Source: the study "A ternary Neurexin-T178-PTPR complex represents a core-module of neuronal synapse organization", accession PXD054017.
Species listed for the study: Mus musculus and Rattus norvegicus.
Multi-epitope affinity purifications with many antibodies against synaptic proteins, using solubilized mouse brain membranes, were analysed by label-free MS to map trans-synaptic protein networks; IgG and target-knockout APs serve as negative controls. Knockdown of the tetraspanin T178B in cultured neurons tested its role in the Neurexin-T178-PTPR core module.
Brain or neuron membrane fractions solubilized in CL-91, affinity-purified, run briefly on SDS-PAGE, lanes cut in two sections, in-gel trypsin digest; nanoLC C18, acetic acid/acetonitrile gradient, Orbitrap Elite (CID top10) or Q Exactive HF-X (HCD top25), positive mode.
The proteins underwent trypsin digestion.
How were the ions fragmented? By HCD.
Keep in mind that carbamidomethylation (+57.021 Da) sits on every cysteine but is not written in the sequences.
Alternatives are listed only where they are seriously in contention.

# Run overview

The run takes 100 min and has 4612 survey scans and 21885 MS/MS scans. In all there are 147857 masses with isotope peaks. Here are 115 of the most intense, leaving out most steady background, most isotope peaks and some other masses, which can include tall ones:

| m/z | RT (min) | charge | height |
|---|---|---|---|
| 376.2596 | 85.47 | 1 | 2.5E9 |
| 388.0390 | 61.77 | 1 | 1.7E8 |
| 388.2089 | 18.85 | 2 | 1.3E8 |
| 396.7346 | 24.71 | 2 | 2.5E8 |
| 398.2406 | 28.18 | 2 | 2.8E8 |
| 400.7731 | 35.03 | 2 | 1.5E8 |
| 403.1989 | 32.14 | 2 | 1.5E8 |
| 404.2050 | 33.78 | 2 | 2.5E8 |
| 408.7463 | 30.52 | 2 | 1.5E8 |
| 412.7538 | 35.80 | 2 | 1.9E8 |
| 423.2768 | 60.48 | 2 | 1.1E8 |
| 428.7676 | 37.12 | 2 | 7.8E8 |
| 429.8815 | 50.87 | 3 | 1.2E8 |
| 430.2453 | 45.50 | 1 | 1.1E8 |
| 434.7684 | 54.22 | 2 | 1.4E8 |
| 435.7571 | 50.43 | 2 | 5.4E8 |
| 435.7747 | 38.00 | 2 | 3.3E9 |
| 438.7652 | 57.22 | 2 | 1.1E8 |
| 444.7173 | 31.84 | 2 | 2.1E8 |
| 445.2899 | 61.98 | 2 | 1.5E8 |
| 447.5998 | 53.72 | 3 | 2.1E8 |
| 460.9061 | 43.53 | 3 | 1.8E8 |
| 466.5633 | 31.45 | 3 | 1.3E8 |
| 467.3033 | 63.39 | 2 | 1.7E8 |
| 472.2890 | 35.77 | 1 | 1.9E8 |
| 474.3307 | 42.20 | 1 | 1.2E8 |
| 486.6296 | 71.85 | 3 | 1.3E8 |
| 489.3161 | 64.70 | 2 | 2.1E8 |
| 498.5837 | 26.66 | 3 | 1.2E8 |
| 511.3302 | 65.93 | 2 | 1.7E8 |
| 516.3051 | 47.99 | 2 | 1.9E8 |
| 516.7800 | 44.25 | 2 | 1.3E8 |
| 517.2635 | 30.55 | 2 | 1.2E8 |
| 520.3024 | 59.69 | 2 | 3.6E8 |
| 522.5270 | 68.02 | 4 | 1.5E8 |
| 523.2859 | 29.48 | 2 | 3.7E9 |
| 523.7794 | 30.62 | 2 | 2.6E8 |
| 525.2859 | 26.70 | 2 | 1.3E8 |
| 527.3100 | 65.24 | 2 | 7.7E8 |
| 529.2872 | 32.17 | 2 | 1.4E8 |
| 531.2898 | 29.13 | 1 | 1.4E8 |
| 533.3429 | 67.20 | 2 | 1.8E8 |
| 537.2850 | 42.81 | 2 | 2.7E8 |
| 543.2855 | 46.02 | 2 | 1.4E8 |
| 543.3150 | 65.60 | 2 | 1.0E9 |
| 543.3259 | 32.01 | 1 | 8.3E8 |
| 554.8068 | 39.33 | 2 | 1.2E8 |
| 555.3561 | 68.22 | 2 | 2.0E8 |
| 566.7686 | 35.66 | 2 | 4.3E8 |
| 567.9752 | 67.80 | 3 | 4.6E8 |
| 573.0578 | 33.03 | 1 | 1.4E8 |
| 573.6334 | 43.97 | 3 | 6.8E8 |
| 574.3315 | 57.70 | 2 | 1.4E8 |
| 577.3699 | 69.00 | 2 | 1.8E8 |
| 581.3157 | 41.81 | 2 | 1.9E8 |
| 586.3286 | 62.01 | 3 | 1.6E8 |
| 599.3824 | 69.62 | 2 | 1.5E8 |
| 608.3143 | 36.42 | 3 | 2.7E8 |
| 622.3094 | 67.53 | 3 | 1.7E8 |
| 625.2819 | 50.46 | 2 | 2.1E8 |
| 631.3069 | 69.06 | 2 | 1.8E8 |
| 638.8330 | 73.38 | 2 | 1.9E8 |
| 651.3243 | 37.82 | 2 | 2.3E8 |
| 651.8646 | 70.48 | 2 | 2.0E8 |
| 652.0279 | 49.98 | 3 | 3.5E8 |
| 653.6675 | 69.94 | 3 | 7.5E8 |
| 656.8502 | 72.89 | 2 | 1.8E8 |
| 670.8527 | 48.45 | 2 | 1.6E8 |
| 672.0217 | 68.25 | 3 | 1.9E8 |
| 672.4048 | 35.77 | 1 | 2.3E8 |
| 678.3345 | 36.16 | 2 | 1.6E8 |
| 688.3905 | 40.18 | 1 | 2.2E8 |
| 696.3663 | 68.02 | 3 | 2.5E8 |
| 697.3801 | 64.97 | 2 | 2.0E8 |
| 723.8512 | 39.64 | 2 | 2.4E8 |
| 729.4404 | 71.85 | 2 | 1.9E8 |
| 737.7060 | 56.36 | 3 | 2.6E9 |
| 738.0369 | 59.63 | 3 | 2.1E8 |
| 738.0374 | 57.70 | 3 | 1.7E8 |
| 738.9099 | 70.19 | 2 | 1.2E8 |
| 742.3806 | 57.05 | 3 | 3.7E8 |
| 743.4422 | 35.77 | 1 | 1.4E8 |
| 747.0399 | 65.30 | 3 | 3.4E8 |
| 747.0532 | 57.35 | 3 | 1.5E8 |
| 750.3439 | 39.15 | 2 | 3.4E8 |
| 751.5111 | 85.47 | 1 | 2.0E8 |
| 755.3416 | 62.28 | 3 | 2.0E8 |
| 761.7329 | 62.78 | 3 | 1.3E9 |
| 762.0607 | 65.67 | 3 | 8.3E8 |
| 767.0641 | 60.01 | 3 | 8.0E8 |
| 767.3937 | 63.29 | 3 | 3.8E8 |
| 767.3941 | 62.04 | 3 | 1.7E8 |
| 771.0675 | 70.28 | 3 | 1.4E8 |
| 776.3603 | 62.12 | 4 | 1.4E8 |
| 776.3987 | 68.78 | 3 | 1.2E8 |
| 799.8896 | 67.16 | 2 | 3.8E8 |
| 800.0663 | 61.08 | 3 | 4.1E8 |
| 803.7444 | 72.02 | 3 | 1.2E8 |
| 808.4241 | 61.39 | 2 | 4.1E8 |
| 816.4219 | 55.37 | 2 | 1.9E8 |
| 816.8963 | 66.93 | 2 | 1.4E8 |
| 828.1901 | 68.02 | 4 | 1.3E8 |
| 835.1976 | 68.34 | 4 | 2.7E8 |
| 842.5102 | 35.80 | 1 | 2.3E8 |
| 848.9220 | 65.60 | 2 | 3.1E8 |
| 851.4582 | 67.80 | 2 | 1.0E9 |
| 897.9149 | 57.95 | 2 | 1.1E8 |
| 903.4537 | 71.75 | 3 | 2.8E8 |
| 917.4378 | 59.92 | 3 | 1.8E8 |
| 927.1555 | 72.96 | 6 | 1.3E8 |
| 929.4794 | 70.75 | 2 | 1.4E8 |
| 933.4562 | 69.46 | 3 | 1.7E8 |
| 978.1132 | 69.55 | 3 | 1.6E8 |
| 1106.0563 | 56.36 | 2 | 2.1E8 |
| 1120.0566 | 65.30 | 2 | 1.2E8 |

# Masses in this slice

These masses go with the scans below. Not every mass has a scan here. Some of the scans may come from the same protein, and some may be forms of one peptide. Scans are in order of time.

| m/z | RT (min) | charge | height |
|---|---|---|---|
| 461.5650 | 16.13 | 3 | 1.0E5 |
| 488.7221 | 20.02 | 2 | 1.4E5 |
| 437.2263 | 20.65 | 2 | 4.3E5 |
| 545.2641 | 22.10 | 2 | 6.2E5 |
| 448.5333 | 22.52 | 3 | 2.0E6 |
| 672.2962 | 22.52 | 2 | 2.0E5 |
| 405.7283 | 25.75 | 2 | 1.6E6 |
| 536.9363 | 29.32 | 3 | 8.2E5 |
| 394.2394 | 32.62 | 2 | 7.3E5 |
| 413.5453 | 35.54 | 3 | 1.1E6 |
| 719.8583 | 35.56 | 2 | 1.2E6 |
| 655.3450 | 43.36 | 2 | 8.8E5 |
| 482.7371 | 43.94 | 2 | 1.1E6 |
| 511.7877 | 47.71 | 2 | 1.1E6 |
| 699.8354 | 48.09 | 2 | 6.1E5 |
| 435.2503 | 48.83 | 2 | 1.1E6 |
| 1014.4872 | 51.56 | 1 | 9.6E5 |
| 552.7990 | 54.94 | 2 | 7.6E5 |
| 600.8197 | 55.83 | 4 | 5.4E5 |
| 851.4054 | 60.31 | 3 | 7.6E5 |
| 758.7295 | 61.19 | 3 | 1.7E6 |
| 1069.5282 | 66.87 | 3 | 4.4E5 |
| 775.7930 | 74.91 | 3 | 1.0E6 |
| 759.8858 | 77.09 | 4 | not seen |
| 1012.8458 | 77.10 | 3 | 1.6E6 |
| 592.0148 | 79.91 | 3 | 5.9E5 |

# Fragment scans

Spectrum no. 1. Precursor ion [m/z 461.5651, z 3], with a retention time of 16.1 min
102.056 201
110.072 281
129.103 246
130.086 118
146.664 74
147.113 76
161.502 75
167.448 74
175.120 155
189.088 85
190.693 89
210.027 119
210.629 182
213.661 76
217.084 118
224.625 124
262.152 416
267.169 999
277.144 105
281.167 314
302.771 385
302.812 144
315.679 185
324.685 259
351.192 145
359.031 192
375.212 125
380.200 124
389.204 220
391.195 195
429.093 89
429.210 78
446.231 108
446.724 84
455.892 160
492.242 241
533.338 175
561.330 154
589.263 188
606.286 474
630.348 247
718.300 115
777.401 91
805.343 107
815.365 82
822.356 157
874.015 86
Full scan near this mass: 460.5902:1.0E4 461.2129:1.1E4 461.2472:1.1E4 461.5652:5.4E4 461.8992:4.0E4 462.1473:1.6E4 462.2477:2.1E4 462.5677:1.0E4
Identified fragments: y1 +R = 175.120, y2 +S = 262.152, y3 +E = 391.195, y4 +T = 492.242, y5 +N = 606.286, y7 +SE = 822.356, b3 +HRG = 351.192, b4^2+ +P = 224.625, b5 +L = 561.330, b5^2+ = 281.167, b6^2+ +S = 324.685, b7 +E = 777.401, b7^2+ = 389.204, b8^2+ +N = 446.231, y5-17 = 589.263, y6-17 = 718.300, y7-17 = 805.343, b2-17 = 277.144, b6-18 = 630.348, b6-18^2+ = 315.679, b7-18^2+ = 380.200, prec-17^3+ = 455.892, SE-28 internal = 189.088, SE internal = 217.084, imm. E = 102.056, imm. H = 110.072
Interpretation: HRGPLSENTESR, high, 99%
Source protein: Small ribosomal subunit protein uS9m (Mrps9, A6INQ7, Rattus norvegicus)

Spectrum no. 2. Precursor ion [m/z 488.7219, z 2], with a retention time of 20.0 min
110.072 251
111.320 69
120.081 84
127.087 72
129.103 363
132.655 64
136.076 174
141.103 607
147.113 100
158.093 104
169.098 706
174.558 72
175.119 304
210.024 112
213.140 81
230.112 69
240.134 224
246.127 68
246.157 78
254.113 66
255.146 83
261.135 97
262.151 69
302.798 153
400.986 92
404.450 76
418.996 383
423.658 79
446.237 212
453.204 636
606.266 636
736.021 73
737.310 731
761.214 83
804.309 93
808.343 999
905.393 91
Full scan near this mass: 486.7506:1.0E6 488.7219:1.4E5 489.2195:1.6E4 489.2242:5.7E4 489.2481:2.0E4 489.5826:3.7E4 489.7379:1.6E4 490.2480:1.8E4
Identified fragments: y1 +R = 175.119, y4 +SSP = 446.237, y5 +C = 606.266, y6 +M = 737.310, y7 +A = 808.343, y8 +P = 905.393, y8^2+ = 453.204, b2 +AP = 169.098, b3 +A = 240.134, y1-17 = 158.093, y2-17 = 255.146, a2 = 141.103
Interpretation: APAMCSSPR, high, 99%
Source protein: Phospholipid phosphatase related 2 (Plppr2, F1LR33, Rattus norvegicus)

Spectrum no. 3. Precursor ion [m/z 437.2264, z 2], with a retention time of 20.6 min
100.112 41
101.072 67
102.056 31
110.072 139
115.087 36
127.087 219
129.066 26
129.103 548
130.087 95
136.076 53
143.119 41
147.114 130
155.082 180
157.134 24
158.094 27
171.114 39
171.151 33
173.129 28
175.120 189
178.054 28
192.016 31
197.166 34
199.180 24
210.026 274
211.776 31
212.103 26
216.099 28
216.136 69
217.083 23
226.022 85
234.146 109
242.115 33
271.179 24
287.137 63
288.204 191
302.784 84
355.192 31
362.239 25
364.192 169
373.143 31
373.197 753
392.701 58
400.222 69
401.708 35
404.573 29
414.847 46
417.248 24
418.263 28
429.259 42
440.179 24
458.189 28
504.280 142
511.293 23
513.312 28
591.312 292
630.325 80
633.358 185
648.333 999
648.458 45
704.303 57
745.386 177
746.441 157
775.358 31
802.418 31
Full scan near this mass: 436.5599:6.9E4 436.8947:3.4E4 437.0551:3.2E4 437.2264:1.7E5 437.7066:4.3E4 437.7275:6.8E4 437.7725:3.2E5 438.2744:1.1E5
Identified fragments: y1 +R = 175.120, y2 +L = 288.204, y3 +E = 417.248, y4 +S = 504.280, y5 +S = 591.312, y6 +G = 648.333, y7 +P = 745.386, y7^2+ = 373.197, y8^2+ +G = 401.708, b2 +AG = 129.066, y1-17 = 158.094, y2-17 = 271.179, y3-17 = 400.222, y6-18 = 630.325, y7-18^2+ = 364.192, y8-18^2+ = 392.701, a2 = 101.072, GP-28 internal = 127.087, GP internal = 155.082, GPG internal = 212.103, SE internal = 217.083, PGS internal = 242.115, PGSSE internal = 458.189, imm. E = 102.056
Interpretation: AGPGSSELR, high, 99%
Source protein: Complement C1q tumor necrosis factor-related protein 4 (C1qtnf4, A6HN85, Rattus norvegicus)

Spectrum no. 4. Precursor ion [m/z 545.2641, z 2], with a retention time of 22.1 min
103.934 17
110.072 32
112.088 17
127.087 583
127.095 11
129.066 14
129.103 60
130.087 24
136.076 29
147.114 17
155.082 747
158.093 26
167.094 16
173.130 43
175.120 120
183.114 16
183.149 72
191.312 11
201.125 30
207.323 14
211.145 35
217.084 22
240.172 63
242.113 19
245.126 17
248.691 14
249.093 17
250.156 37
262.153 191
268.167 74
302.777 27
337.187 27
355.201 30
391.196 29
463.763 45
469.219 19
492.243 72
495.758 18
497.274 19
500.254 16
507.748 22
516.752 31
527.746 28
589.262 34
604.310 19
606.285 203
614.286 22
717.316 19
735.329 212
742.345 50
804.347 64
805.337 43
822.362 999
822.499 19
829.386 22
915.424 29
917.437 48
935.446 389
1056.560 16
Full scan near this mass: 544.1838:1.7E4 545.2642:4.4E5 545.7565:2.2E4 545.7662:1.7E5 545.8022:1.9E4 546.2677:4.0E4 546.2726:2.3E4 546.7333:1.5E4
Compared with scan 1, this peptide measures about 293.16 Da lighter. Recurring here: scan 1's y1, y2, y3, y4, y5 and y7. Shifted by that mass: that scan's b5 to 268.167 (b3 here).
Identified fragments: y1 +R = 175.120, y2 +S = 262.153, y3 +E = 391.196, y4 +T = 492.243, y5 +N = 606.285, y6 +E = 735.329, y7 +S = 822.362, y8 +L = 935.446, y9^2+ +P = 516.752, b2 +GP = 155.082, b3 +L = 268.167, b4 +S = 355.201, y1-17 = 158.093, y2-17 = 245.126, y5-17 = 589.262, y6-18 = 717.316, y7-18 = 804.347, y7-17 = 805.337, y8-18 = 917.437, y9-18^2+ = 507.748, b3-18 = 250.156, b4-18 = 337.187, a2 = 127.087, a3 = 240.172, LS-28 internal = 173.130, LS-18 internal = 183.114, PL-28 internal = 183.149, LS internal = 201.125, PL internal = 211.145, SE internal = 217.084, imm. R-17 = 112.088
Interpretation: GPLSENTESR, high, 99%
Source protein: Small ribosomal subunit protein uS9m (Mrps9, A6INQ7, Rattus norvegicus)

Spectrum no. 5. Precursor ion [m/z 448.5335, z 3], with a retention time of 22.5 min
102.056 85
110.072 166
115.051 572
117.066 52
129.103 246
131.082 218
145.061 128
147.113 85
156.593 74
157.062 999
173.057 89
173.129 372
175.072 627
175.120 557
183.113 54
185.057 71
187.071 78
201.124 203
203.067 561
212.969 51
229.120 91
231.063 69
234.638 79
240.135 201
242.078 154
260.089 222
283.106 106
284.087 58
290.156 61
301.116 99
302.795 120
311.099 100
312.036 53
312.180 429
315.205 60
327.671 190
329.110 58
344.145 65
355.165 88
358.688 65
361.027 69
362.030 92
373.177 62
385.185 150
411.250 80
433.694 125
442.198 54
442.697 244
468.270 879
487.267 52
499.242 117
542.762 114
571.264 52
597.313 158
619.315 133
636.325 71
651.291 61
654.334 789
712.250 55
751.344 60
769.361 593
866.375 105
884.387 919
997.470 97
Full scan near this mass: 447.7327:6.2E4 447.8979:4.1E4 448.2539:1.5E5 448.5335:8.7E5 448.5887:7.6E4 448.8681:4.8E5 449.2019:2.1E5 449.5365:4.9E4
Identified fragments: y1 +R = 175.120, y2 +H = 312.180, y2^2+ = 156.593, y3 +V = 411.250, y4 +G = 468.270, y4^2+ = 234.638, y5 +E = 597.313, y6 +G = 654.334, y6^2+ = 327.671, y7 +D = 769.361, y7^2+ = 385.185, y8 +D = 884.387, y8^2+ = 442.697, y9 +L = 997.470, y9^2+ = 499.242, y10^2+ +S = 542.762, y11^2+ +G = 571.264, b2 +SD = 203.067, b3 +G = 260.089, y5-18^2+ = 290.156, y6-18 = 636.325, y7-18 = 751.344, y8-18 = 866.375, y8-18^2+ = 433.694, b2-18 = 185.057, b3-18 = 242.078, b4-18 = 329.110, b5-18 = 442.198, a2 = 175.072, GS-28 internal = 117.066, GS internal = 145.061, DG internal = 173.057, SL-28 internal = 173.129, SL-18 internal = 183.113, GE internal = 187.071, SL internal = 201.124, LD internal = 229.120, DD internal = 231.063, LDD internal = 344.145, imm. E = 102.056, imm. H = 110.072
Interpretation: SDGSLDDGEGVHR, high, 99%
Source protein: Serine incorporator 1 (Serinc1, Q7TNK0, Rattus norvegicus)

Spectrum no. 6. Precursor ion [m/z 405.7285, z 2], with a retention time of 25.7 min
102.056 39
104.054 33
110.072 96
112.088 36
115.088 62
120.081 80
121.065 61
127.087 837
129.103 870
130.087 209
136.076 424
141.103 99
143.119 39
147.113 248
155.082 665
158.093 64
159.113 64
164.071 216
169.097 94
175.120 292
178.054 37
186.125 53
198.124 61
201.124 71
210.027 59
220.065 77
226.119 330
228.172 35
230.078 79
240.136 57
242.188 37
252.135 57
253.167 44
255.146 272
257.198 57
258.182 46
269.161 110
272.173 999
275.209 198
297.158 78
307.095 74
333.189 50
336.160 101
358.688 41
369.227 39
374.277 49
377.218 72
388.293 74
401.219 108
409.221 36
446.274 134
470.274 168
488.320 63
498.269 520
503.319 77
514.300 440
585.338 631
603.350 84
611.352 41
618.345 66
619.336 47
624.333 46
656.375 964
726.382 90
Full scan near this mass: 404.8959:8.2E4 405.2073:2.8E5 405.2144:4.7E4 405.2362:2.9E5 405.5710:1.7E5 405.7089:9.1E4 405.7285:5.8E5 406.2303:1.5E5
Identified fragments: y1 +R = 175.120, y2 +P = 272.173, y3 +E = 401.219, y4 +L = 514.300, y5 +A = 585.338, y6 +A = 656.375, y7^2+ +P = 377.218, b2 +GP = 155.082, b3 +A = 226.119, b4 +A = 297.158, y1-17 = 158.093, y2-17 = 255.146, a2 = 127.087, a3 = 198.124, a4 = 269.161, PA-28 internal = 141.103, PA internal = 169.097, PAA internal = 240.136, imm. E = 102.056, imm. R-17 = 112.088
Interpretation: GPAALEPR, high, 99%
Source protein: Complement C1q tumor necrosis factor-related protein 4 (C1qtnf4, A6HN85, Rattus norvegicus)

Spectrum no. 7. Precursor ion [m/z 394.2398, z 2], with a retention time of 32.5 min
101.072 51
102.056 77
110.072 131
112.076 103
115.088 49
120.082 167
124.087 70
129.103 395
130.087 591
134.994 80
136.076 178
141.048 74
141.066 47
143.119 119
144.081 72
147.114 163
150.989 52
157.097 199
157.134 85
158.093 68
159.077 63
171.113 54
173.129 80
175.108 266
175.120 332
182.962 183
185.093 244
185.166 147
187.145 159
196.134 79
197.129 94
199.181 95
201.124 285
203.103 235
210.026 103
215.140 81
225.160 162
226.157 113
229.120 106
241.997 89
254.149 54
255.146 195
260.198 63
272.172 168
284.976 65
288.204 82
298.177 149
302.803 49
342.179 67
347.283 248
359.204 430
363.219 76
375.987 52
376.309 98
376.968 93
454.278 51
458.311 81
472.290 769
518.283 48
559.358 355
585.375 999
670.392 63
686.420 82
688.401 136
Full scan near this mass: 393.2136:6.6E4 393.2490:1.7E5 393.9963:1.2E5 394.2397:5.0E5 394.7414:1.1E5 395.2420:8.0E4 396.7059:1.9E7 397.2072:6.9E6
Identified fragments: y1 +R = 175.120, y2 +P = 272.172, y3 +S = 359.204, y4 +L = 472.290, y5 +L = 585.375, y6 +T = 686.420, b2 +TT = 203.103, y1-17 = 158.093, y2-17 = 255.146, y3-17 = 342.179, y4-18 = 454.278, b2-18 = 185.093, b3-18 = 298.177, a2 = 175.108
Interpretation: TTLLSPR, high, 99%
Source protein: Neurexin-2 (Nrxn2, Q63374, Rattus norvegicus) (or a close relative)

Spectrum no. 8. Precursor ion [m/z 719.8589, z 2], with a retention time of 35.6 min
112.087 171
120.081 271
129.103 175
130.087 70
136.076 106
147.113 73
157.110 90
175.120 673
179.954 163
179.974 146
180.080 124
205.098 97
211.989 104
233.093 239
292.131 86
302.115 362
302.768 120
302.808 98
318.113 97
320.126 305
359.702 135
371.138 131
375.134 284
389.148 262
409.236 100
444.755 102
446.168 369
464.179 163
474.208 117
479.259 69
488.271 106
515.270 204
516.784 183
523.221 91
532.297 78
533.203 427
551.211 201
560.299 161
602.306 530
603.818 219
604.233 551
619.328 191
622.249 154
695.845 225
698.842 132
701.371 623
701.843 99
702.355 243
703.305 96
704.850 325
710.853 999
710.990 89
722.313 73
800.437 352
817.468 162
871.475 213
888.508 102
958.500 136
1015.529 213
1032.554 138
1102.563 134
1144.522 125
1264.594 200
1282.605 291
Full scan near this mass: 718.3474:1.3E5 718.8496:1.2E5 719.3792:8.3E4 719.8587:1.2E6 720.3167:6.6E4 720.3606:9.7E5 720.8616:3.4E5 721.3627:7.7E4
Identified fragments: y1 +R = 175.120, y5 = 532.297, y6 +S = 619.328, y7^2+ +V = 359.702, y8 +V = 817.468, y8^2+ = 409.236, y9 +A = 888.508, y9^2+ = 444.755, y10^2+ +S = 488.271, y11 +G = 1032.554, y11^2+ = 516.784, y12^2+ +S = 560.299, y13^2+ +S = 603.818, b2 +[Formyl]-GF = 233.093, b3 +S = 320.126, b5 +SG = 464.179, b6 +S = 551.211, b7 +A = 622.249, b14 = 1264.594, y1-18 = 157.110, y5-17 = 515.270, y6-17 = 602.306, y7-17 = 701.371, y8-17 = 800.437, y9-17 = 871.475, y10-17 = 958.500, y11-17 = 1015.529, y12-17 = 1102.563, b3-18 = 302.115, b4-18 = 389.148, b5-18 = 446.168, b6-18 = 533.203, b7-18 = 604.233, b8-18 = 703.305, a2 = 205.098, a3 = 292.131, prec-18^2+ = 710.853, imm. R-17 = 112.087, imm. F = 120.081
Interpretation: [Formyl]-GFSSGSAVVSGGSRR, fairly high, 90%
Source protein: Keratin, type II cytoskeletal 2 epidermal (KRT2, P35908, Homo sapiens) (or a close relative), a common contaminant

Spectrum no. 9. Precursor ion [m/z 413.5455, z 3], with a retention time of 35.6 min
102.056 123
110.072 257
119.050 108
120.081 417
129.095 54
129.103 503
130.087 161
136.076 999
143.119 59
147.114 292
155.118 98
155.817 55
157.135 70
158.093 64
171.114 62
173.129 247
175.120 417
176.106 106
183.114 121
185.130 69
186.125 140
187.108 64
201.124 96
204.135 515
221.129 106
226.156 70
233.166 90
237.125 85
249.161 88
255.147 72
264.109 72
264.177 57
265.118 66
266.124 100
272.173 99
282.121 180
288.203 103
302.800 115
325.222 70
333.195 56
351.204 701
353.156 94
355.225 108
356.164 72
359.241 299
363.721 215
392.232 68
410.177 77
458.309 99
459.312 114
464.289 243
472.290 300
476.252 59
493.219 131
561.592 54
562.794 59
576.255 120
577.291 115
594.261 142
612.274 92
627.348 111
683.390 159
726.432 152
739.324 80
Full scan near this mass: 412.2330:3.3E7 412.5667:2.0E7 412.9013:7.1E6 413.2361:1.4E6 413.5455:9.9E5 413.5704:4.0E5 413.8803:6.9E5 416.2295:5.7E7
Identified fragments: y1 +K = 147.114, y2 +G = 204.135, y3 +F = 351.204, y3^2+ = 176.106, y4 +I = 464.289, y5 +Y = 627.348, b3 +SGH = 282.121, b4 +A = 353.156, b5 +G = 410.177, b7 +TT = 612.274, y1-18 = 129.103, y1-17 = 130.087, y2-18 = 186.125, y2-17 = 187.108, y3-18 = 333.195, b3-18 = 264.109, b6-18 = 493.219, b7-18 = 594.261, TY-28 internal = 237.125, TY internal = 265.118, GHA internal = 266.124, imm. H = 110.072, imm. F = 120.081, imm. Y = 136.076
Interpretation: SGHAGTTYIFGK, high, 99%
Source protein: a variant or close relative of Neurexin-2 (Nrxn2, Q63374, Rattus norvegicus)

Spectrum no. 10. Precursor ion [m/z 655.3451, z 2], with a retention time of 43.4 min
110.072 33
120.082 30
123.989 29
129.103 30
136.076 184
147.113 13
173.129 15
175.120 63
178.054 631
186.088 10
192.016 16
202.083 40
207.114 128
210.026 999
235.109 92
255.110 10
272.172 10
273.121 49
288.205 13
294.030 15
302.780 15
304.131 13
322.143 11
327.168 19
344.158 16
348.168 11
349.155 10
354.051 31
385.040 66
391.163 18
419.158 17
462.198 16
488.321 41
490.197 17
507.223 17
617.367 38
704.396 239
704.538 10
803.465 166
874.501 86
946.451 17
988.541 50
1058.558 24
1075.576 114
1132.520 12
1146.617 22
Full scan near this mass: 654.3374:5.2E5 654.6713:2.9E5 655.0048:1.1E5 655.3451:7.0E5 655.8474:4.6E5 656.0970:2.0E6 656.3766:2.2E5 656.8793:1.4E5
Identified fragments: y1 +R = 175.120, y2 +I = 288.205, y4 +SL = 488.321, y5 +E = 617.367, y6 +S = 704.396, y7 +V = 803.465, y8 +A = 874.501, y9 +N = 988.541, y10 +S = 1075.576, y11 +A = 1146.617, b2 +YA = 235.109, b3 +S = 322.143, b5 +NA = 507.223, y10-17 = 1058.558, b3-18 = 304.131, b4-17 = 419.158, b5-17 = 490.197, a2 = 207.114, ASN-18 internal = 255.110, ASN internal = 273.121, ASNA internal = 344.158, imm. Y = 136.076
Interpretation: YASNAVSESLIR, high, 99%
Source protein: Aspartyl aminopeptidase (Dnpep, A6JW17, Rattus norvegicus)

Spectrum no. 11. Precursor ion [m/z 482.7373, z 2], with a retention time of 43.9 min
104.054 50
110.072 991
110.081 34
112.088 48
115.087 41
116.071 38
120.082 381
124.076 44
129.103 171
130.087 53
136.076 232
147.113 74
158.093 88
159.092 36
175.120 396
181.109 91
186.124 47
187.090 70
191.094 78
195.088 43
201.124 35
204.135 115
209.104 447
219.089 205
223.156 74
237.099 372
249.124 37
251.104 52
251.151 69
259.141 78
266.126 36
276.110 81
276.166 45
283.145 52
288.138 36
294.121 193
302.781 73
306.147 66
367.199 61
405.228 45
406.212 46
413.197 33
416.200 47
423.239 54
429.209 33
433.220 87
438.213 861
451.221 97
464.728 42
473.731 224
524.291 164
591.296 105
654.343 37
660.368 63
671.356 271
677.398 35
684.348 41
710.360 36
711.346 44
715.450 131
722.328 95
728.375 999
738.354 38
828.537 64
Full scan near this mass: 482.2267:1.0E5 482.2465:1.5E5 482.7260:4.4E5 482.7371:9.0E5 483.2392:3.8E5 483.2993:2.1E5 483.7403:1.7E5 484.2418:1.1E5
Identified fragments: y1 +R = 175.120, y2 +T = 276.166, y3 +F = 423.239, y4 +T = 524.291, y5 +F = 671.356, y6 +G = 728.375, y7^2+ +H = 433.220, b2 +[Formyl]-AH = 237.099, b3 +G = 294.121, y1-17 = 158.093, y2-17 = 259.141, y3-18 = 405.228, y3-17 = 406.212, y6-18 = 710.360, y6-17 = 711.346, b2-18 = 219.089, b3-18 = 276.110, a2 = 209.104, a3 = 266.126, prec-18^2+ = 473.731, HG internal = 195.088, FT internal = 249.124, GFT-18 internal = 288.138, GFT internal = 306.147, imm. H = 110.072, imm. R-17 = 112.088, imm. F = 120.082
Interpretation: [Formyl]-AHGFTFTR, fairly high, 85%
Source protein: Pyruvate dehydrogenase E1 component subunit alpha, somatic form, mitochondrial (Pdha1, P35486, Mus musculus)

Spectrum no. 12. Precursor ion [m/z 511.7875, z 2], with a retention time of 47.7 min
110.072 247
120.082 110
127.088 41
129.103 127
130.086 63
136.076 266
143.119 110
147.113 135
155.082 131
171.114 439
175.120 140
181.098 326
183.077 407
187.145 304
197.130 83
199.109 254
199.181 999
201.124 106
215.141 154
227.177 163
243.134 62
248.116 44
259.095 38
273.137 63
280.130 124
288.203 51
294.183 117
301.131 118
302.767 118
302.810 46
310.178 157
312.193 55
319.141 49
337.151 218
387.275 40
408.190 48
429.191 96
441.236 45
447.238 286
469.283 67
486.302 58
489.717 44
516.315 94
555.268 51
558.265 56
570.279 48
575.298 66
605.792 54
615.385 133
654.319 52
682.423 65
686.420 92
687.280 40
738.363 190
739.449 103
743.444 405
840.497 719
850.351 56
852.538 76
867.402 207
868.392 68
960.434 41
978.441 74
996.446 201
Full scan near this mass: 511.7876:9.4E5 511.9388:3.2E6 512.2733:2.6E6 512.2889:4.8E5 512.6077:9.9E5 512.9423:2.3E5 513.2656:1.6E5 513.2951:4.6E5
Identified fragments: y1 +R = 175.120, y2 +I = 288.203, y3 +V = 387.275, y4 +E = 516.315, y5 +V = 615.385, y6 +A = 686.420, y7 +G = 743.444, y8 +P = 840.497, y9^2+ +P = 469.283, b2 +[Formyl]-GP = 183.077, b3 +P = 280.130, b4 +G = 337.151, b5 +A = 408.190, b4-18 = 319.141, a2 = 155.082
Interpretation: [Formyl]-GPPGAVEVIR, fairly high, 85%
Source protein: Neurexin-2 (Nrxn2, Q63374, Rattus norvegicus)

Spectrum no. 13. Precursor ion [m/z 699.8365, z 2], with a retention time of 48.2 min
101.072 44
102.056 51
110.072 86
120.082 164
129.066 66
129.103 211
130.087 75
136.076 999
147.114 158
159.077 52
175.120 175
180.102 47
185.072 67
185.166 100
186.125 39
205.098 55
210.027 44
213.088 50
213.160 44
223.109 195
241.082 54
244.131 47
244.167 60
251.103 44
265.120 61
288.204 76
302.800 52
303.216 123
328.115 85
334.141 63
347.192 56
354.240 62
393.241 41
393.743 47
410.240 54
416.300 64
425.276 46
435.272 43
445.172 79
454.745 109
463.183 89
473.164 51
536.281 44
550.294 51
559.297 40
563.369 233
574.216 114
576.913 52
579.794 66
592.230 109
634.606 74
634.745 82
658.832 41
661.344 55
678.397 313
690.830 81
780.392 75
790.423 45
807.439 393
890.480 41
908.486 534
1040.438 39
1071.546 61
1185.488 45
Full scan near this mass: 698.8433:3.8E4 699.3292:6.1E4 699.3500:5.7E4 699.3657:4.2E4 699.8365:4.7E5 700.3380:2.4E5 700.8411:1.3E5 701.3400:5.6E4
Identified fragments: y1 +K = 147.114, y2 +R = 303.216, y3 +I = 416.300, y4 +F = 563.369, y5 +D = 678.397, y6 +E = 807.439, y7 +T = 908.486, y7^2+ = 454.745, y8 +Y = 1071.546, y8^2+ = 536.281, y9^2+ +S = 579.794, b2 +[Gln->pyro-Glu]-QE = 241.082, b3 +S = 328.115, b5 +YT = 592.230, y1-18 = 129.103, y1-17 = 130.087, y6-17 = 790.423, y7-18 = 890.480, b4-18 = 473.164, b5-18 = 574.216, a2 = 213.088, prec-18^2+ = 690.830, SY-28 internal = 223.109, SY internal = 251.103, YT internal = 265.120, imm. Q = 101.072, imm. E = 102.056, imm. F = 120.082, imm. Y = 136.076
Interpretation: [Gln->pyro-Glu]-QESYTEDFIRK, high, 99%
Source protein: Small ribosomal subunit protein uS9m (Mrps9, A6INQ7, Rattus norvegicus)

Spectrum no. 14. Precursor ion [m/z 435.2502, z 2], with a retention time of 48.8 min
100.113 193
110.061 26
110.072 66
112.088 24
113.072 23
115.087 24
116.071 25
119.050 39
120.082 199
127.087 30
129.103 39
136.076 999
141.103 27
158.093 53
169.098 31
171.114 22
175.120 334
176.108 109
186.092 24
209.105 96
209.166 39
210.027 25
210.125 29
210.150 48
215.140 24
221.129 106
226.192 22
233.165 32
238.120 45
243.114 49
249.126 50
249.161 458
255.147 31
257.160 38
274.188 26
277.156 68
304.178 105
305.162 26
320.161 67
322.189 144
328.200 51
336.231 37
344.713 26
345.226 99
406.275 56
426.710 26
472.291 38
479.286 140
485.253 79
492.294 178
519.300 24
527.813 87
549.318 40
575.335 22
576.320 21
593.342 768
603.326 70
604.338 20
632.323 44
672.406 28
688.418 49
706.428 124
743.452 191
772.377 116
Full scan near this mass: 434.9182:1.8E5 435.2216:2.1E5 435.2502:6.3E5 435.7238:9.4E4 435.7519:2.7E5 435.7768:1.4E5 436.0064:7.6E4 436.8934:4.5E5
Identified fragments: y1 +R = 175.120, y2 +V = 274.188, y3 +A = 345.226, y4 +F = 492.294, y5 +T = 593.342, y6 +L = 706.428, b2 +YL = 277.156, y1-17 = 158.093, y2-17 = 257.160, y3-17 = 328.200, y5-18 = 575.335, y5-17 = 576.320, y6-18 = 688.418, y6-18^2+ = 344.713, a2 = 249.161, AV internal = 171.114, LT internal = 215.140, TF-28 internal = 221.129, TF internal = 249.126, TFA internal = 320.161, imm. R-17 = 112.088, imm. F = 120.082, imm. Y = 136.076
Interpretation: YLTFAVR, high, 98%
Source protein: Repulsive guidance molecule A (Rgma, Q6PCX7, Mus musculus)

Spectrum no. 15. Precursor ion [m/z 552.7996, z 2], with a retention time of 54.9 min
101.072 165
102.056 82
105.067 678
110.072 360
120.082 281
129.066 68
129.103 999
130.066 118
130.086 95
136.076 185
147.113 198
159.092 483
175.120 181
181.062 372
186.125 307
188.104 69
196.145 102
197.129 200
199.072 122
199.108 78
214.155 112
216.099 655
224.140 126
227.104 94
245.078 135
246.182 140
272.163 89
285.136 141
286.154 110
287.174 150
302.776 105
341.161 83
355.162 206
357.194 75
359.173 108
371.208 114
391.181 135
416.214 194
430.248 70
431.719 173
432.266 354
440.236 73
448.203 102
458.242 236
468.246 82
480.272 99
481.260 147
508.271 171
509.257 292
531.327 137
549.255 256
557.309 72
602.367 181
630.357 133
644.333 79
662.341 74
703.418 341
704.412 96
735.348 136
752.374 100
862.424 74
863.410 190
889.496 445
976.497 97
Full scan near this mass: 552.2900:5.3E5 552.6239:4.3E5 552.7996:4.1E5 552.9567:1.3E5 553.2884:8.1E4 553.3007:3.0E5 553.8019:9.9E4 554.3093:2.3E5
Identified fragments: y1 +K = 147.113, y2 +V = 246.182, y3 +W = 432.266, y4 +V = 531.327, y5 +A = 602.367, y6 +T = 703.418, y7 +W = 889.496, b2 +SQ = 216.099, y1-18 = 129.103, y1-17 = 130.086, b2-17 = 199.072, a2 = 188.104, TAV internal = 272.163, WTA-18 internal = 341.161, AVW internal = 357.194, WTA internal = 359.173, WTAV internal = 458.242, imm. Q = 101.072, imm. W = 159.092
Interpretation: SQWTAVWVK, high, 99%
Source protein: Serine incorporator 1 (Serinc1, Q7TNK0, Rattus norvegicus)

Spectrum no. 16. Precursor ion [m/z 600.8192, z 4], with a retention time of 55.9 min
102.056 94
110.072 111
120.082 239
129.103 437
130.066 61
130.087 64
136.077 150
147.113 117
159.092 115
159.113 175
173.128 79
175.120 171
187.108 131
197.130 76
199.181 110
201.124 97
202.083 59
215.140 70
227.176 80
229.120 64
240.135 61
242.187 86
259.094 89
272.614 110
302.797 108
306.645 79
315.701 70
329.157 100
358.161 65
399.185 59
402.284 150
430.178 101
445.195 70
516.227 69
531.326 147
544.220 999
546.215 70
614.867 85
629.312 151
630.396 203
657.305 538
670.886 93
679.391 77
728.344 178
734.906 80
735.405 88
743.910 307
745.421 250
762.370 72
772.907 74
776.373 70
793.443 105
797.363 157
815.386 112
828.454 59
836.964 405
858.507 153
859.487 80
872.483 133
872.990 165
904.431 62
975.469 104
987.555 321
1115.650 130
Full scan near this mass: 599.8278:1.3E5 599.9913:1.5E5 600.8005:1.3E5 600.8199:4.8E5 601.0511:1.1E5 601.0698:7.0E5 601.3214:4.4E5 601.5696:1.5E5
Identified fragments: y1 +K = 147.113, y3 +VR = 402.284, y4 +E = 531.326, y5 +V = 630.396, y5^2+ = 315.701, y6 +D = 745.421, y7 +I = 858.507, y8 +E = 987.555, y9 +K = 1115.650, y10^2+ +L = 614.867, y11^2+ +E = 679.391, y12^2+ +E = 743.910, y13^2+ +V = 793.443, y14^2+ +S = 836.964, y15^2+ +A = 872.483, b4 = 430.178, b5 +N = 544.220, b6 +L = 657.305, b7 +A = 728.344, y1-18 = 129.103, y1-17 = 130.087, y12-18^2+ = 734.906, y12-17^2+ = 735.405, y14-17^2+ = 828.454, b8-18 = 797.363, a5 = 516.227, a6 = 629.312, SV-28 internal = 159.113, SV internal = 187.108, VE-28 internal = 201.124, VE internal = 229.120, LK internal = 242.187, EE internal = 259.094, VEE internal = 358.161, SVEE internal = 445.195, imm. E = 102.056, y15^2+ iso1 = 872.990
Interpretation: M[Oxidation]VNS[Dehydrated]NLASVEELKEIDVEVRK, fairly high, 85%
Source protein: Pyruvate dehydrogenase E1 component subunit alpha, somatic form, mitochondrial (Pdha1, P35486, Mus musculus)

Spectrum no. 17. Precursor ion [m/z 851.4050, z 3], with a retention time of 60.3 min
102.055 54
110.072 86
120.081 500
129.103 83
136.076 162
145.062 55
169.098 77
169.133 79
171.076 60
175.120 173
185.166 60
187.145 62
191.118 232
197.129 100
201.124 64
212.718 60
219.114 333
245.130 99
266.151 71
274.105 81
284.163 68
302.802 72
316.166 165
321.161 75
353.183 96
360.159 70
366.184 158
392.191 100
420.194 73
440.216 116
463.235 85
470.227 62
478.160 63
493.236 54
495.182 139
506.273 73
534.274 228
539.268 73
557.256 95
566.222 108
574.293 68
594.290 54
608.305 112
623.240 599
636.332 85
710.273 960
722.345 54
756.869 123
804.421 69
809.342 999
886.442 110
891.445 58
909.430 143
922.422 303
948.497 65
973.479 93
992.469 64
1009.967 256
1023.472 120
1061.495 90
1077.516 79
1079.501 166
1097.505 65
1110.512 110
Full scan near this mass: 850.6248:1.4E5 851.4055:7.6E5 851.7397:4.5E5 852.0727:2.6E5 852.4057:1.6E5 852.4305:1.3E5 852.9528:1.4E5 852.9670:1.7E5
Identified fragments: y1 +R = 175.120, y3 +CC = 495.182, y4 +A = 566.222, y5 +G = 623.240, y6 +S = 710.273, y7 +V = 809.342, y8 +I = 922.422, y9 +T = 1023.472, y10 +S = 1110.512, y20^2+ = 1009.967, b2 +AF = 219.114, b3 +F = 366.184, b4 +P = 463.235, b5 +A = 534.274, b9 = 886.442, b10 +S = 973.479, y3-17 = 478.160, a2 = 191.118, SG internal = 145.062, PA internal = 169.098, PV-28 internal = 169.133, PV internal = 197.129, FP internal = 245.130, PAP internal = 266.151, SGE internal = 274.105, SPV internal = 284.163, FPA internal = 316.166, APPS internal = 353.183, PPSAS internal = 440.216, PVSGE internal = 470.227, PVSGES internal = 557.256, imm. E = 102.055, imm. F = 120.081
Interpretation: AFFPAPPSASPVSGESTIVSGACCR, high, 99%
Source protein: Phospholipid phosphatase related 2 (Plppr2, F1LR33, Rattus norvegicus)

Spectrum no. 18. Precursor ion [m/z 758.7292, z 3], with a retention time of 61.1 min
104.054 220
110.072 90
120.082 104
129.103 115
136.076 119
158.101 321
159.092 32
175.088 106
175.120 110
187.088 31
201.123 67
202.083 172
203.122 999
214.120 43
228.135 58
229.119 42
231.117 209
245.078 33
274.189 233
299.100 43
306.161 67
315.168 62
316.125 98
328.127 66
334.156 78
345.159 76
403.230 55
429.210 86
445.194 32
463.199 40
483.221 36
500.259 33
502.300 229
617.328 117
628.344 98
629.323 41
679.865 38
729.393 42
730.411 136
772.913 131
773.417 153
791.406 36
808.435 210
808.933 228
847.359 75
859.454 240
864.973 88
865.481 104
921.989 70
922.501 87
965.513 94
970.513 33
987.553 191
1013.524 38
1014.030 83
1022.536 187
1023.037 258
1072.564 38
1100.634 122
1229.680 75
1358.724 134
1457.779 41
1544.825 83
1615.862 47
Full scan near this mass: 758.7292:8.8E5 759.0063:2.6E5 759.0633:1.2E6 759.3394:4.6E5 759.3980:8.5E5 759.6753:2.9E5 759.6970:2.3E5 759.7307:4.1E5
Identified fragments: y1 +R = 175.120, y2 +V = 274.189, y3 +E = 403.230, y4 +V = 502.300, y5 +D = 617.328, y6 +I = 730.411, y7 +E = 859.454, y8 +K = 987.553, y9 +L = 1100.634, y10 +E = 1229.680, y11 +E = 1358.724, y11^2+ = 679.865, y12 +V = 1457.779, y12^2+ = 729.393, y13 +S = 1544.825, y13^2+ = 772.913, y14 +A = 1615.862, y14^2+ = 808.435, y15^2+ +L = 864.973, y16^2+ +N = 921.989, y17^2+ +S = 965.513, y18^2+ +N = 1022.536, b2 +MV = 231.117, b3 +N = 345.159, y18-18^2+ = 1013.524, y18-17^2+ = 1014.030, a2 = 203.122, VE-28 internal = 201.123, NS internal = 202.083, VN internal = 214.120, NL internal = 228.135, VE internal = 229.119, SNL internal = 315.168, NSN internal = 316.125, NSNL internal = 429.210, SVEE internal = 445.194, imm. M = 104.054, y13^2+ iso1 = 773.417, y14^2+ iso1 = 808.933, y15^2+ iso1 = 865.481, y18^2+ iso1 = 1023.037
Interpretation: MVNSNLASVEELKEIDVEVR, high, 99%
Source protein: Pyruvate dehydrogenase E1 component subunit alpha, somatic form, mitochondrial (Pdha1, P35486, Mus musculus)

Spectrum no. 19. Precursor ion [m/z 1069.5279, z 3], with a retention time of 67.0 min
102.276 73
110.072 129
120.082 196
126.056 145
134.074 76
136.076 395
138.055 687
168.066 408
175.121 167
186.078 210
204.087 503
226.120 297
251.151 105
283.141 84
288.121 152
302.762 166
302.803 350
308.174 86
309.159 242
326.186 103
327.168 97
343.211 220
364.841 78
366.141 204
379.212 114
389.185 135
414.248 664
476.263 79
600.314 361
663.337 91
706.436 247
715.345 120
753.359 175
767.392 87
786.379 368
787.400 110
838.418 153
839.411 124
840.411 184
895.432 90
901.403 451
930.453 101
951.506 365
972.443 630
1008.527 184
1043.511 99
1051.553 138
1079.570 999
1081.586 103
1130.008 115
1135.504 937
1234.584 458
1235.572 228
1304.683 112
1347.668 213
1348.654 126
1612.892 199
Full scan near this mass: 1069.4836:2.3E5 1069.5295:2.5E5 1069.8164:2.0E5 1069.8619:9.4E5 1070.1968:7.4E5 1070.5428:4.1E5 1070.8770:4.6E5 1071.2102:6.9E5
Identified fragments: y1 +R = 175.121, y3 +PA = 343.211, y4 +A = 414.248, y6 +AD = 600.314, y7 +D = 715.345, y8 +A = 786.379, y9 +D = 901.403, y10 +A = 972.443, y11 +Y = 1135.504, y12 +V = 1234.584, y13 +L = 1347.668, b2 +LH = 251.151, b3 +G = 308.174, b4 +A = 379.212, b5 +P = 476.263, b7 +QY = 767.392, b8 +A = 838.418, b9 +L = 951.506, b10 +G = 1008.527, b11 +A = 1079.570, b14 +PGA = 1304.683, b19^2+ = 930.453, y3-17 = 326.186, b18-17^2+ = 840.411, PQ internal = 226.120, GAPG internal = 283.141, PGAT internal = 327.168, PQY internal = 389.185, imm. H = 110.072, imm. F = 120.082, imm. Y = 136.076
Interpretation: LHGAPQYALGAPGATFSGYLVYADADADAPAR, high, 99%
Source protein: Complement C1q tumor necrosis factor-related protein 4 (C1qtnf4, A6HN85, Rattus norvegicus)

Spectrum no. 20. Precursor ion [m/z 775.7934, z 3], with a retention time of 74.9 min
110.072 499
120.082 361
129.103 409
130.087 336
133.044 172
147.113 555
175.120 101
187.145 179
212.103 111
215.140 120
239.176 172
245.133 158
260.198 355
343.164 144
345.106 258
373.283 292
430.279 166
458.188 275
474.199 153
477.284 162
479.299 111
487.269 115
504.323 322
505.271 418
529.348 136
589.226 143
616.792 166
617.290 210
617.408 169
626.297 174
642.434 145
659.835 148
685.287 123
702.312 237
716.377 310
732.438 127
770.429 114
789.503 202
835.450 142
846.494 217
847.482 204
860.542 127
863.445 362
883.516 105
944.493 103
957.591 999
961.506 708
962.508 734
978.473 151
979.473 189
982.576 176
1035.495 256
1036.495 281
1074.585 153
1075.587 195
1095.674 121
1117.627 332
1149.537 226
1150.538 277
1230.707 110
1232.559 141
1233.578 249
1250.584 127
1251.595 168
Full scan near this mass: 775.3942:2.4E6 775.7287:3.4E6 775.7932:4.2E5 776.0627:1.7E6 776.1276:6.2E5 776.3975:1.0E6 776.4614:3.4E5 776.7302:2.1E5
Identified fragments: y1 +R = 175.120, y4 +GVV = 430.279, y5 +V = 529.348, y6 +L = 642.434, y7 +F = 789.503, y8 +A = 860.542, y9 +P = 957.591, y9^2+ = 479.299, y10 +C = 1117.627, y11 +L = 1230.707, b9 = 982.576, b10 +L = 1095.674, imm. F = 120.082, imm. C(cam) = 133.044
Interpretation: LVKPSLCLALLCPAFLVGVVR, high, 99%
Source protein: Phospholipid phosphatase related 2 (Plppr2, F1LR33, Rattus norvegicus)

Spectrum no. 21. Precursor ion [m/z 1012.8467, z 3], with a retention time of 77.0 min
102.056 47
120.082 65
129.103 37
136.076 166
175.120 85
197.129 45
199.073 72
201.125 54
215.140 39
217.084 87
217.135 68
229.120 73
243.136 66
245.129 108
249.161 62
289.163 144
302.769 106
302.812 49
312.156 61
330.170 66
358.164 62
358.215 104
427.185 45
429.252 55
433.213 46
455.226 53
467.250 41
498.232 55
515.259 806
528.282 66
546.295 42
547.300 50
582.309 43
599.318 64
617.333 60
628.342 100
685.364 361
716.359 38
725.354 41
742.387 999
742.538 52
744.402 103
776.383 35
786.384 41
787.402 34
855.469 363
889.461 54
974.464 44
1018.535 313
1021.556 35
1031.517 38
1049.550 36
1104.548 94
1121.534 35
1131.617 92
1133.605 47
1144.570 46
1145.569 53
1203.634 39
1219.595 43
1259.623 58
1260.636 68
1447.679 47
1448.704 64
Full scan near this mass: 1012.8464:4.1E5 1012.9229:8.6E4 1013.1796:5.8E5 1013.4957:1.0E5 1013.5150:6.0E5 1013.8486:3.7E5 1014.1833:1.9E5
Identified fragments: y1 +R = 175.120, y3 +GG = 289.163, y5 +PE = 515.259, y6 +L = 628.342, y7 +G = 685.364, y8 +G = 742.387, y9 +L = 855.469, y10 +Y = 1018.535, y11 +L = 1131.617, b4 = 433.213, b5 +L = 546.295, b6 +A = 617.333, b12 = 1219.595, y5-17 = 498.232, y8-17 = 725.354, b5-18 = 528.282, b6-18 = 599.318, ES-18 internal = 199.073, EV-28 internal = 201.125, LE-28 internal = 215.140, ES internal = 217.084, PF-28 internal = 217.135, EV internal = 229.120, LE internal = 243.136, PF internal = 245.129, LES-18 internal = 312.156, LES internal = 330.170, DLE internal = 358.164, PFL internal = 358.215, PFLA internal = 429.252, imm. E = 102.056, imm. F = 120.082, imm. Y = 136.076
Interpretation: STPFLATGESEVLDLESELYLGGLPEGGR, high, 99%
Source protein: Neurexin-2 (Nrxn2, Q63374, Rattus norvegicus)

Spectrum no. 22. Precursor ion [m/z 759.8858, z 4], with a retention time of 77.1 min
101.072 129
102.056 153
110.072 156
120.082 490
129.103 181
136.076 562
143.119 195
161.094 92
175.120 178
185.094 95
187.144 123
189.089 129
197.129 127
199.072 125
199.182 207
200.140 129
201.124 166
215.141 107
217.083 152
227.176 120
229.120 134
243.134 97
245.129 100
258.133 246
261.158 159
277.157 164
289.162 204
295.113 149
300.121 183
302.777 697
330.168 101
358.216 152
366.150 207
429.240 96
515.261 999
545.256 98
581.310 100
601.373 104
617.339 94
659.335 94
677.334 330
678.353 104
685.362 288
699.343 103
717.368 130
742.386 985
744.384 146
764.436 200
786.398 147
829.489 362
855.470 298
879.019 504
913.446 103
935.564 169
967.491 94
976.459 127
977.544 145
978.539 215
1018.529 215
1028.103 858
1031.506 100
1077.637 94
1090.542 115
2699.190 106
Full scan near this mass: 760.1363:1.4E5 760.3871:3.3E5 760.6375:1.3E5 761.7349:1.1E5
The same neutral mass as scan 21, at another charge and at about the same time. The peaks in common include scan 21's b6, y1, y3, y5, y7, y8, y9 and y10.
Identified fragments: y1 +R = 175.120, y3 +GG = 289.162, y5 +PE = 515.261, y5^2+ = 258.133, y7 +GL = 685.362, y8 +G = 742.386, y9 +L = 855.470, y10 +Y = 1018.529, b2 +ST = 189.089, b6 = 617.339, y15-18^2+ = 786.398, a2 = 161.094, LES internal = 330.168, PFL internal = 358.216, imm. E = 102.056, imm. F = 120.082, imm. Y = 136.076
Interpretation: STPFLATGESEVLDLESELYLGGLPEGGR, fairly high, 90%
Source protein: Neurexin-2 (Nrxn2, Q63374, Rattus norvegicus)

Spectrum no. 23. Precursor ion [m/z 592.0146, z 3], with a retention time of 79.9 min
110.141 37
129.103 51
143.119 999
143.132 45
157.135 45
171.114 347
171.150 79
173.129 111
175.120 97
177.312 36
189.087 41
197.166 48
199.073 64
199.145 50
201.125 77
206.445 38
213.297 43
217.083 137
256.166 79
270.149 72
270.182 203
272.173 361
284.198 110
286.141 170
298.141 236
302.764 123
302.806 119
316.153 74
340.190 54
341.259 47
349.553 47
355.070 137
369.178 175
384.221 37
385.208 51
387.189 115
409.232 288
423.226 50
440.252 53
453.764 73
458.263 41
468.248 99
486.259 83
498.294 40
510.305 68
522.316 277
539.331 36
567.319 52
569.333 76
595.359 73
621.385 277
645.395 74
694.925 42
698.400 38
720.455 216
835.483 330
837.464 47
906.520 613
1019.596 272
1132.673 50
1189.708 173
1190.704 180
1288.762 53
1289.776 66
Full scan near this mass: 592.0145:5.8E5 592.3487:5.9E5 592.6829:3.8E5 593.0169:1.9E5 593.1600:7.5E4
Identified fragments: y1 +R = 175.120, y2 +P = 272.173, y3 +H = 409.232, y4 +L = 522.316, y5 +V = 621.385, y6 +V = 720.455, y7 +D = 835.483, y8 +A = 906.520, y8^2+ = 453.764, y9 +L = 1019.596, y9^2+ = 510.305, y11 +GL = 1189.708, y11^2+ = 595.359, b2 +GL = 171.114, b3 +D = 286.141, b4 +T = 387.189, b5 +V = 486.259, b4-18 = 369.178, b5-18 = 468.248, b6-18 = 567.319, a2 = 143.119, a5 = 458.263, VV-28 internal = 171.150, TV-28 internal = 173.129, DT-28 internal = 189.087, DT-18 internal = 199.073, VV internal = 199.145, TV internal = 201.125, DT internal = 217.083, VVG internal = 256.166, VGL internal = 270.182, GLL internal = 284.198, DTV-18 internal = 298.141, DTV internal = 316.153, ADVV internal = 385.208, y11 iso1 = 1190.704
Interpretation: GLDTVVGLLADVVLHPR, high, 99%
Source protein: Mitochondrial-processing peptidase subunit alpha (Pmpca, P20069, Rattus norvegicus)

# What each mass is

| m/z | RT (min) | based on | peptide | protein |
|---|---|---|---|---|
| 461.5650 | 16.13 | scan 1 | HRGPLSENTESR | Mrps9 |
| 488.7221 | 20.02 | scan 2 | APAMCSSPR | Plppr2 |
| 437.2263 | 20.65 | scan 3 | AGPGSSELR | C1qtnf4 |
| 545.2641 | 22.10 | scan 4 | GPLSENTESR | Mrps9 |
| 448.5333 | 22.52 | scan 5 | SDGSLDDGEGVHR | Serinc1 |
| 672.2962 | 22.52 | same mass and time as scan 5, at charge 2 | SDGSLDDGEGVHR | Serinc1 |
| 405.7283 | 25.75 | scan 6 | GPAALEPR | C1qtnf4 |
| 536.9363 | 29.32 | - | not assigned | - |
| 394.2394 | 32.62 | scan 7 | TTLLSPR | Nrxn2 (or a close relative) |
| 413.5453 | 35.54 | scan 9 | SGHAGTTYIFGK | a variant or close relative of Nrxn2 |
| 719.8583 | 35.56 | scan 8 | [Formyl]-GFSSGSAVVSGGSRR | KRT2 of Homo sapiens (or a close relative), a contaminant |
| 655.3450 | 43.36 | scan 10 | YASNAVSESLIR | Dnpep |
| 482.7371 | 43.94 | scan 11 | [Formyl]-AHGFTFTR | Pdha1 |
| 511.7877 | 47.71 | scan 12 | [Formyl]-GPPGAVEVIR | Nrxn2 |
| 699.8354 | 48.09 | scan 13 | [Gln->pyro-Glu]-QESYTEDFIRK | Mrps9 |
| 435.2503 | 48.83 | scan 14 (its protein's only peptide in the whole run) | YLTFAVR | Rgma (rests on one peptide) |
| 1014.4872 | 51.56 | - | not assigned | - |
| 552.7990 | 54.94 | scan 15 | SQWTAVWVK | Serinc1 |
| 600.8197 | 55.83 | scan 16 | M[Oxidation]VNS[Dehydrated]NLASVEELKEIDVEVRK | Pdha1 |
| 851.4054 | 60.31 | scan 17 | AFFPAPPSASPVSGESTIVSGACCR | Plppr2 |
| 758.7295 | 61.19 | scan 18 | MVNSNLASVEELKEIDVEVR | Pdha1 |
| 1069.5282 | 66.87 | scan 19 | LHGAPQYALGAPGATFSGYLVYADADADAPAR | C1qtnf4 |
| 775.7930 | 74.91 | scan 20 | LVKPSLCLALLCPAFLVGVVR | Plppr2 |
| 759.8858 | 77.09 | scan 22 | STPFLATGESEVLDLESELYLGGLPEGGR | Nrxn2 |
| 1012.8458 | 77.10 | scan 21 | STPFLATGESEVLDLESELYLGGLPEGGR | Nrxn2 |
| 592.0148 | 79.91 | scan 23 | GLDTVVGLLADVVLHPR | Pmpca |

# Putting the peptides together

- Scans 1, 4 and 13: 3 peptides of Small ribosomal subunit protein uS9m (Mrps9, A6INQ7, Rattus norvegicus). These scans cover residues 66-76 and 175-186 of its 390 residues.
- Scans 2, 17 and 20: 3 peptides of Phospholipid phosphatase related 2 (Plppr2, F1LR33, Rattus norvegicus). These scans cover residues 94-118, 235-255 and 358-366 of its 452 residues.
- Scans 3, 6 and 19: 3 peptides of Complement C1q tumor necrosis factor-related protein 4 (C1qtnf4, A6HN85, Rattus norvegicus). These scans cover residues 20-28 and 135-174 of its 326 residues.
- Scans 5 and 15: 2 peptides of Serine incorporator 1 (Serinc1, Q7TNK0, Rattus norvegicus). These scans cover residues 361-373 and 418-426 of its 453 residues.
- Scans 7, 9, 12, 21 and 22: 4 peptides of Neurexin-2 (Nrxn2, Q63374, Rattus norvegicus) or of its close relatives.
- Scans 11, 16 and 18: 3 peptides of Pyruvate dehydrogenase E1 component subunit alpha, somatic form, mitochondrial (Pdha1, P35486, Mus musculus). These scans cover residues 120-127 and 324-344 of its 390 residues.